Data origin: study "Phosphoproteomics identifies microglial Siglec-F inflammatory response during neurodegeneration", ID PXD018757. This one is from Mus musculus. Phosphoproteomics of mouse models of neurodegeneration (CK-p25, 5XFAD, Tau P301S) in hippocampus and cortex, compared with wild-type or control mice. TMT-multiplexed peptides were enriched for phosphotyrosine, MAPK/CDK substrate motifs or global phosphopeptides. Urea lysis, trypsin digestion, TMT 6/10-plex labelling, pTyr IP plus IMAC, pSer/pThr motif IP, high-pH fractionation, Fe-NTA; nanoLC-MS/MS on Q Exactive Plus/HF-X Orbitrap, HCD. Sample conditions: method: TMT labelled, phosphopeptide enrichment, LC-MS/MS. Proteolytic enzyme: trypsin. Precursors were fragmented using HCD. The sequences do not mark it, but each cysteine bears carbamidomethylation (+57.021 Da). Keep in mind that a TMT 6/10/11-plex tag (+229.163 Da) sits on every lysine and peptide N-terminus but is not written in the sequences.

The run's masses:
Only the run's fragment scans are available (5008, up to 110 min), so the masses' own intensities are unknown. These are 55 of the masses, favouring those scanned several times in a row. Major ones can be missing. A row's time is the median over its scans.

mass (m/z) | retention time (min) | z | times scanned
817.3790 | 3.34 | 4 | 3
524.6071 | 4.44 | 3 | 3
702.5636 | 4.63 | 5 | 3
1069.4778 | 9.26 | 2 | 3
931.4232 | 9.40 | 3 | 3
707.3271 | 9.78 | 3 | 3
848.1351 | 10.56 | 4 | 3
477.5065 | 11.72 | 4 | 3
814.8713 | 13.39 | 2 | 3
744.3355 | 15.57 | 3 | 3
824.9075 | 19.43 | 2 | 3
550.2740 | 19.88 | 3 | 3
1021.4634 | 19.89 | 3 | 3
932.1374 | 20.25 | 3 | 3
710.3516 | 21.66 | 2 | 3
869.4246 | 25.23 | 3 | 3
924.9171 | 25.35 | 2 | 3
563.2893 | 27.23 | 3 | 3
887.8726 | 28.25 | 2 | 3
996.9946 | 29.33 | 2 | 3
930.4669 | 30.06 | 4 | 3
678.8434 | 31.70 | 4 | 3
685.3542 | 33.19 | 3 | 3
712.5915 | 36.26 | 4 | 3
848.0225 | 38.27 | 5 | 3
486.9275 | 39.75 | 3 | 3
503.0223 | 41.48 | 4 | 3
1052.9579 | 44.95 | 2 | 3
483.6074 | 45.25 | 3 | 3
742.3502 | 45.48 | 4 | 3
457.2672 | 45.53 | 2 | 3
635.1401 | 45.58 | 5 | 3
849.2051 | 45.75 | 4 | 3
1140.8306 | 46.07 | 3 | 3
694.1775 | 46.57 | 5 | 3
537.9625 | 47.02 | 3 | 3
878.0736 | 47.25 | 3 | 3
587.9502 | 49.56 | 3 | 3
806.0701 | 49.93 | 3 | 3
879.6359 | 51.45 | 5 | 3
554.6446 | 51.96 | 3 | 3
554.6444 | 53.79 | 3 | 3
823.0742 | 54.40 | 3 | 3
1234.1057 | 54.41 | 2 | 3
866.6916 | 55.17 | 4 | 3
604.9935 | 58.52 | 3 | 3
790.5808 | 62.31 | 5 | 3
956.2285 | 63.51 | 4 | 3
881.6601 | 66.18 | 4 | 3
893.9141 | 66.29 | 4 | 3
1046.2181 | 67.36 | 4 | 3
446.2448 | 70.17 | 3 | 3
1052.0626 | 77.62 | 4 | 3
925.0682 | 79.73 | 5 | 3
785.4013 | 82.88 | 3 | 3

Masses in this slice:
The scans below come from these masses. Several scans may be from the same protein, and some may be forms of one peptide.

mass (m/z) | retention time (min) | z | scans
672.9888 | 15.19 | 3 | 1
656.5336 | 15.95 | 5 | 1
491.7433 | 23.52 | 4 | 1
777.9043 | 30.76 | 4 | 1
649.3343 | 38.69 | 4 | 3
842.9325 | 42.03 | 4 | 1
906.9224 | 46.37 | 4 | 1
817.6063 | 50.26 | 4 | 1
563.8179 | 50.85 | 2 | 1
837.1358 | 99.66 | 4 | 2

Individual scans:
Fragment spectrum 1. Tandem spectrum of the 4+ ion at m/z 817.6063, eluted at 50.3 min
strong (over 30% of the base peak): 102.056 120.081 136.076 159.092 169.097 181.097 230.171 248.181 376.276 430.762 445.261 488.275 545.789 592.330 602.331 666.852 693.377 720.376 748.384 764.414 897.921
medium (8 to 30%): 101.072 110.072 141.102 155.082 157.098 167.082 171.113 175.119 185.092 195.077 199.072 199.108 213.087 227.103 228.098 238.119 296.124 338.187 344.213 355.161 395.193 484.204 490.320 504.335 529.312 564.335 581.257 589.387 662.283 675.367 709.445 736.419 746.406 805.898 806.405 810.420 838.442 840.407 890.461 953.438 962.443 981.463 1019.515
Hits:
#1 NTFTAWS[+79.9663]EEDS[+79.9663]DYEIDDRDVNK 99%
Source protein: La-related protein 1 (Larp1, Q6ZQ58)
Marked peaks: y1 (376.276); y2 (490.320); y3 (589.387); y5 2+ (430.762); y6 2+ (488.275); y7 2+ (545.789); y8 2+ (602.331); y9 2+ (666.852); y10 2+ (748.384); y11 2+ (805.898); b1 (344.213); b2 (445.261); b3 (592.330); b4 (693.377); b5 (764.414); y12-H3PO4 2+ (840.407); y13-H3PO4 2+ (897.921); y14-H3PO4 2+ (962.443); b4-H2O (675.367); b5-H2O (746.406); b7-H3PO4 (1019.515); a3 (564.335); a5 (736.419); immonium E (102.056); immonium F (120.081); immonium Y (136.076); immonium W (159.092); intact tag (230.171); y11 2+ iso1 (806.405)

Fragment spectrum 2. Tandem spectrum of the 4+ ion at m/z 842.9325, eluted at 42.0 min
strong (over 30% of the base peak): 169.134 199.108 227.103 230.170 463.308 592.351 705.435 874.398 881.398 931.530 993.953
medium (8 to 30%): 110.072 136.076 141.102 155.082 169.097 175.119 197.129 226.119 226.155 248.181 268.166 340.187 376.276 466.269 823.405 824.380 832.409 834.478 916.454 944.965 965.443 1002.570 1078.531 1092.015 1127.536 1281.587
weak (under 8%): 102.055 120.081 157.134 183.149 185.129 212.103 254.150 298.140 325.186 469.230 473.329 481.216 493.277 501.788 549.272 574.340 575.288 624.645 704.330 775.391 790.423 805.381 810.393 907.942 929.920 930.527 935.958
Hits:
#1 SEEETS[+79.9663]PLVTHQNPAGPVAIAPELESK 95%
Source protein: Neutral amino acid transporter A (Slc1a4, O35874)
Marked peaks: y1 (376.276); y2 (463.308); y3 (592.351); y4 (705.435); y5 (834.478); y6 (931.530); y6 2+ (466.269); y7 (1002.570); y7 2+ (501.788); b3 (575.288); b4 (704.330); b5 (805.381); b9 (1281.587); b12 2+ (824.380); b13 2+ (881.398); b14 2+ (929.920); b15 2+ (965.443); b16 2+ (993.953); b18 2+ (1092.015); b19 2+ (1127.536); y3-H2O (574.340); y7-NH3 2+ (493.277); b6-H3PO4 (874.398); b12-H3PO4 2+ (775.391); b13-H3PO4 2+ (832.409); b15-H3PO4 2+ (916.454); b16-H3PO4 2+ (944.965); internal PA-CO (141.102); internal GP (155.082); internal AI-CO (157.134); internal PA (169.097); internal PV-CO (169.134); internal AI (185.129); internal PV (197.129); internal PE-CO (199.108); internal NP (212.103); internal PAG (226.119); internal PE (227.103); internal GPV (254.150); internal PVA (268.166); internal APE (298.140); internal AGPV (325.186); internal PEL (340.187); internal PELE (469.230); internal THQN (481.216); immonium E (102.055); immonium H (110.072); intact tag (230.170)

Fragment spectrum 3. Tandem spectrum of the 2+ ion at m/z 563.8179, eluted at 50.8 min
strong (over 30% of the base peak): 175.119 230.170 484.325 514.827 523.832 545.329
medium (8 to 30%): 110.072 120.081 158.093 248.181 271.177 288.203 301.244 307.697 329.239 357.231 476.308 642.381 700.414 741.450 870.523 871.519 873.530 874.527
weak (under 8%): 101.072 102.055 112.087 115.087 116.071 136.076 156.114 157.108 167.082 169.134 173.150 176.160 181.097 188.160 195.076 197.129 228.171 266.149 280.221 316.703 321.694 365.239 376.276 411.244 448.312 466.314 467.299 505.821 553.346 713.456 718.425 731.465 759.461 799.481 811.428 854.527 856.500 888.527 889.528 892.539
Hits:
#1 VFS[+79.9663]PVIR 99%
Source protein: Protein capicua homolog (Cic, Q924A2)
Marked peaks: y1 (175.119); y2 (288.203); y4 (484.325); b1 (329.239); b2 (476.308); y1-H2O (157.108); y1-NH3 (158.093); y2-NH3 (271.177); y4-H2O (466.314); y4-NH3 (467.299); y5-H3PO4 (553.346); y6-H3PO4 (700.414); b3-H3PO4 (545.329); b4-H3PO4 (642.381); b5-H3PO4 (741.450); b6-H3PO4 (854.527); a1 (301.244); a2 (448.312); parent-H3PO4 2+ (514.827); internal PV-CO (169.134); internal PV (197.129); immonium R-NH3 (112.087); immonium F (120.081); intact tag (230.170)

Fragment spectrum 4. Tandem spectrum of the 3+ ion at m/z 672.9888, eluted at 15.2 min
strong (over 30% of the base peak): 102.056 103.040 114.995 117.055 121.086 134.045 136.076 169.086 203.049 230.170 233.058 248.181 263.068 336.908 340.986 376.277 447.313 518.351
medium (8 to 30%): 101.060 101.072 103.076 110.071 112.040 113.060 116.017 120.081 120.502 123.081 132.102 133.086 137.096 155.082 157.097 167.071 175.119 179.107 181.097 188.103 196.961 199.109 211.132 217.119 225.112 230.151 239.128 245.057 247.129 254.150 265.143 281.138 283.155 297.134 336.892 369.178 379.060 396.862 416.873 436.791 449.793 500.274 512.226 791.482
Hits: no reliable match

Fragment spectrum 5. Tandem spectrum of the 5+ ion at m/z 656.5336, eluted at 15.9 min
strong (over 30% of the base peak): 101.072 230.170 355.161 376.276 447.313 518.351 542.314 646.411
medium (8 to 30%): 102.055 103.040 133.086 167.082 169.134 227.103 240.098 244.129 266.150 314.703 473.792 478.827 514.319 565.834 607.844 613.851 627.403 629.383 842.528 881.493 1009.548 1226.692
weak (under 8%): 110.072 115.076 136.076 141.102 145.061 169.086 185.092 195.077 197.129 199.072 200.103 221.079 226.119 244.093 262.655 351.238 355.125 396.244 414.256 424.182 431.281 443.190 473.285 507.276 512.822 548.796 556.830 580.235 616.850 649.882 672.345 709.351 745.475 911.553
Hits:
#1 PSQLPEQSSSAQQNGSVSDIS[+79.9663]PVQAAK 95%
Source protein: Isoform 1 of Kinesin-like protein KIF2A (Kif2a, P28740-1) (or a close relative)
Marked peaks: y1 (376.276); y2 (447.313); y3 (518.351); y4 (646.411); y5 (745.475); y6 (842.528); b2 (414.256); b3 (542.314); b6 (881.493); b7 (1009.548); y4-NH3 (629.383); y7-H3PO4 (911.553); y8-H3PO4 2+ (512.822); y10-H3PO4 (1226.692); y10-H3PO4 2+ (613.851); b2-H2O (396.244); a3 (514.319); internal GS (145.061); internal PV-CO (169.134); internal PV (197.129); internal AQ (200.103); internal GSV-H2O (226.119); internal PE (227.103); internal GSV (244.129); internal PEQ (355.161); immonium Q (101.072); immonium E (102.055); intact tag (230.170)

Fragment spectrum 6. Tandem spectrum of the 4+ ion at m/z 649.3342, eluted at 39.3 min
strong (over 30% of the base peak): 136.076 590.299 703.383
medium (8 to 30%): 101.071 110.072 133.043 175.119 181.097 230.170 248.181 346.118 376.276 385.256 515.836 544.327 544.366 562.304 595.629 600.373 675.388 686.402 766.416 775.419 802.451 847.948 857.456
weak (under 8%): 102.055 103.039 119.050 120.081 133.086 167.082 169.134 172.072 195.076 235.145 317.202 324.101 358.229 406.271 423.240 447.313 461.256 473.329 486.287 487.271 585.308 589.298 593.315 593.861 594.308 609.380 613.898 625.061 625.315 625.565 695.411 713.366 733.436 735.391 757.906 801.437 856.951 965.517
Hits:
#1 SSGEIVYCGQVFEKS[+79.9663]PLR 99%
Source protein: Large ribosomal subunit protein eL20 (Rpl18a, P62717)
Marked peaks: y1 (175.119); y3 (385.256); y7 2+ (593.315); y10 2+ (735.391); b1 (317.202); b3 (461.256); b4 (590.299); b5 (703.383); b6 (802.451); b7 (965.517); y5-H3PO4 2+ (406.271); y7-H3PO4 2+ (544.327); y8-H3PO4 2+ (593.861); y10-H3PO4 2+ (686.402); y11-H3PO4 2+ (766.416); y12-H3PO4 2+ (847.948); a4 (562.304); a5 (675.388); internal YC (324.101); internal CGQ (346.118); immonium Q (101.071); immonium E (102.055); immonium F (120.081); immonium C(cam) (133.043); immonium Y (136.076); intact tag (230.170)

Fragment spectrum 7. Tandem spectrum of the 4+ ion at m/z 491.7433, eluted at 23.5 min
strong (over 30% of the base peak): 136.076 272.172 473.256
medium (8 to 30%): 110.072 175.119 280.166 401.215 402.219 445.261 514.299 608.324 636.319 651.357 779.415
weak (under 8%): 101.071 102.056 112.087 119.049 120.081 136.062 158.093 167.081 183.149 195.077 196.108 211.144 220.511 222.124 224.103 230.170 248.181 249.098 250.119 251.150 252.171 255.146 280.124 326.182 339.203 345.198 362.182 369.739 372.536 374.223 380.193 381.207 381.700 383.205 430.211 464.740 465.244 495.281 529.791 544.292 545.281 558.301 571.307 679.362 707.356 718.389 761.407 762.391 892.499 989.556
Hits:
#1 DGAYATS[+79.9663]PLQHLEPR 98%
Source protein: RIKEN cDNA B630019K06 gene (B630019K06Rik, Q7TNS5)
Marked peaks: y1 (175.119); y2 (272.172); y3 (401.215); y4 (514.299); y5 (651.357); y5 2+ (326.182); y6 (779.415); y7 (892.499); y8 (989.556); y8 2+ (495.281); b1 (345.198); b2 (402.219); b3 (473.256); b4 (636.319); b5 (707.356); y1-NH3 (158.093); y2-NH3 (255.146); y3-H2O (383.205); y6-H2O (761.407); y6-NH3 (762.391); y6-H2O 2+ (381.207); y6-NH3 2+ (381.700); y9-H3PO4 2+ (529.791); a2 (374.223); a3 (445.261); a4 (608.324); a5 (679.362); internal PL-CO (183.149); internal PL (211.144); internal HL (251.150); internal PLQ (339.203); internal HLE-H2O (362.182); internal HLE (380.193); internal PLQHLE (718.389); immonium Q (101.071); immonium E (102.056); immonium H (110.072); immonium R-NH3 (112.087); immonium Y (136.076); intact tag (230.170)

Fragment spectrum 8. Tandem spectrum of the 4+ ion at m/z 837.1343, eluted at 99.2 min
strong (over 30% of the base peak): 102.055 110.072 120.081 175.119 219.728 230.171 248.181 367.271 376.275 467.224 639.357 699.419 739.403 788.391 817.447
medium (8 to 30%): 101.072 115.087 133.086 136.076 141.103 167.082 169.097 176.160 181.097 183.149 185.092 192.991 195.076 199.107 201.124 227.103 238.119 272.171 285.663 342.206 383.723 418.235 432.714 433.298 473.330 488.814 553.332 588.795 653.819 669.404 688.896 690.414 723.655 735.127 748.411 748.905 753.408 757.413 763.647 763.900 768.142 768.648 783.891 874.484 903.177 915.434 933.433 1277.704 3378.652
Hits:
#1 RDS[+79.9663]LT[+79.9663]S[+79.9663]PEDELGAEVGDEAGDKK 90%
Source protein: Protein FAM171A2 (Fam171a2, A2A699)
Marked peaks: y1 (376.275); y2 2+ (367.271); y5 2+ (488.814); y6 2+ (553.332); y8 (1277.704); y8 2+ (639.357); y9 2+ (688.896); y10 2+ (753.408); y12 2+ (817.447); b3-H3PO4 2+ (285.663); b4-H3PO4 2+ (342.206); b5-H3PO4 2+ (432.714); immonium E (102.055); intact tag (230.171)

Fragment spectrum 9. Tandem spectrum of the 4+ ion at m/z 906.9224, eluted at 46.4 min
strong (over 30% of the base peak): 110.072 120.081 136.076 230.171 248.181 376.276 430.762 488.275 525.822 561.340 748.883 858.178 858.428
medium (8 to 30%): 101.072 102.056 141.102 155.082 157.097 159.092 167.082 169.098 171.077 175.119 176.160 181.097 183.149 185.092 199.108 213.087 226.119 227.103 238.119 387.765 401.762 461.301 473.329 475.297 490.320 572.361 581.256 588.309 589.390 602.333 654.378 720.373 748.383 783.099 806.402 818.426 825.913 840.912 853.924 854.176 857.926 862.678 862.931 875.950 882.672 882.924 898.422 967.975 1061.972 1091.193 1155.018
Relative to scan 1, the neutral mass is about 357.26 Da heavier. Shared peaks include scan 1's y1, y2, y3, y5 2+, y6 2+, y8 2+ and y10 2+.
Hits:
#1 KNTFTAWS[+79.9663]EEDS[+79.9663]DYEIDDRDVNK 80%
#2 KNTFTAWS[+79.9663]EEDSDY[+79.9663]EIDDRDVNK 10%
#3 KNTFTAWSEEDS[+79.9663]DY[+79.9663]EIDDRDVNK 5%
Positional isomers that this scan does not fully resolve.
Source protein: La-related protein 1 (Larp1, Q6ZQ58)
Marked peaks under the best match: y1 (376.276); y2 (490.320); y3 (589.390); y5 2+ (430.762); y6 2+ (488.275); y8 2+ (602.333); y10 2+ (748.383); b3 2+ (401.762); b4 2+ (475.297); b5 2+ (525.822); b6 2+ (561.340); b7 2+ (654.378); y3-NH3 (572.361); b10-H2O 2+ (857.926); immonium E (102.056); immonium F (120.081); immonium Y (136.076); immonium W (159.092); intact tag (230.171); y10 2+ iso1 (748.883)

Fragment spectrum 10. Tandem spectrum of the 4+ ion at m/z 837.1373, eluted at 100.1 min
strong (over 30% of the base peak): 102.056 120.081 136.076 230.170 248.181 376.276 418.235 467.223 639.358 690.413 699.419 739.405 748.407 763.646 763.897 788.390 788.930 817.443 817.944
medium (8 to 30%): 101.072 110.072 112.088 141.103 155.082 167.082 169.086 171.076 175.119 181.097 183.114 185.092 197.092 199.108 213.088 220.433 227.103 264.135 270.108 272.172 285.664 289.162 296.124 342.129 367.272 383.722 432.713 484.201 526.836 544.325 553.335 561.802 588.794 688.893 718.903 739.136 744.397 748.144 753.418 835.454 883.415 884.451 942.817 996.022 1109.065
Same precursor as scan 8. Recurring here: that scan's y1, y2 2+, y6 2+, y8 2+, y9 2+, y10 2+ and y12 2+.
Hits:
#1 RDS[+79.9663]LT[+79.9663]S[+79.9663]PEDELGAEVGDEAGDKK 75%
Source protein: Protein FAM171A2 (Fam171a2, A2A699), if the peptide is right
Marked peaks: y1 (376.276); y2 2+ (367.272); y6 2+ (553.335); y8 2+ (639.358); y9 2+ (688.893); y10 2+ (753.418); y11 2+ (788.930); y12 2+ (817.443); y15 2+ (996.022); y17 2+ (1109.065); y6-H2O 2+ (544.325); b3-H3PO4 2+ (285.664); b5-H3PO4 2+ (432.713); internal PED (342.129); immonium E (102.056); immonium R-NH3 (112.088); intact tag (230.170); y12 2+ iso1 (817.944)

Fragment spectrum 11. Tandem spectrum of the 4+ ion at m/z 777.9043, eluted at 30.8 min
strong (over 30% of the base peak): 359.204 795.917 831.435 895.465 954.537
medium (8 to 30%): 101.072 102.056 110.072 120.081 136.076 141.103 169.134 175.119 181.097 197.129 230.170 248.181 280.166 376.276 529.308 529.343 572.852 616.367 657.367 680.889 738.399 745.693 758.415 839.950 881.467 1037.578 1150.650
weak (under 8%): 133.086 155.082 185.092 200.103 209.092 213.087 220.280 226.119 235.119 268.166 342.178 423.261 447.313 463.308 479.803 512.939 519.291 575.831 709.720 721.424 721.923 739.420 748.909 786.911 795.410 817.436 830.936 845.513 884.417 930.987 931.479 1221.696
Hits:
#1 KEELVSSEDDAQALT[+79.9663]PVTQGLPSR 99%
Source protein: E3 ubiquitin-protein ligase BRE1B (Rnf40, Q3U319)
Marked peaks: y1 (175.119); y3 (359.204); y5 (529.308); y6 (657.367); y7 (758.415); y9 (954.537); b3 (845.513); b3 2+ (423.261); b4 2+ (479.803); b6 2+ (572.852); b7 2+ (616.367); b8 2+ (680.889); b9 2+ (738.399); b10 2+ (795.917); b11 2+ (831.435); b12 2+ (895.465); b13 2+ (930.987); y3-NH3 (342.178); y10-H3PO4 (1037.578); y10-H3PO4 2+ (519.291); y11-H3PO4 (1150.650); y11-H3PO4 2+ (575.831); y12-H3PO4 (1221.696); b10-H2O 2+ (786.911); internal PV-CO (169.134); internal PS (185.092); internal PV (197.129); internal AQ (200.103); internal GLP (268.166); immonium Q (101.072); immonium E (102.056); intact tag (230.170)

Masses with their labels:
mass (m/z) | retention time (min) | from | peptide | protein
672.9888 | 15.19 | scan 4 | no label | -
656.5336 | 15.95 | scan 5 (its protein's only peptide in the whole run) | PSQLPEQSSSAQQNGSVSDIS[+79.9663]PVQAAK | Kif2a (or a close relative) (rests on one peptide)
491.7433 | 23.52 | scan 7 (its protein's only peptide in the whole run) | DGAYATS[+79.9663]PLQHLEPR | RIKEN cDNA B630019K06 gene (Q7TNS5) (rests on one peptide)
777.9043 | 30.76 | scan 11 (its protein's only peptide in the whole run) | KEELVSSEDDAQALT[+79.9663]PVTQGLPSR | Rnf40 (rests on one peptide)
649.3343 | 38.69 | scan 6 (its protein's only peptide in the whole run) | SSGEIVYCGQVFEKS[+79.9663]PLR | Rpl18a (rests on one peptide)
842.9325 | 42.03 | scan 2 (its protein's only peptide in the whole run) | SEEETS[+79.9663]PLVTHQNPAGPVAIAPELESK | Slc1a4 (rests on one peptide)
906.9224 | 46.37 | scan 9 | KNTFTAWS[+79.9663]EEDS[+79.9663]DYEIDDRDVNK (site uncertain) | Larp1
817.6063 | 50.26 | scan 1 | NTFTAWS[+79.9663]EEDS[+79.9663]DYEIDDRDVNK | Larp1
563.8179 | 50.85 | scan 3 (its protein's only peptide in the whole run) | VFS[+79.9663]PVIR | Cic (rests on one peptide)
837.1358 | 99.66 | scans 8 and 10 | RDS[+79.9663]LT[+79.9663]S[+79.9663]PEDELGAEVGDEAGDKK | Fam171a2

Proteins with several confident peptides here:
- Scans 1 and 9: 2 peptides of La-related protein 1 (Larp1, Q6ZQ58). These scans cover residues 597-619 of its 1072 residues.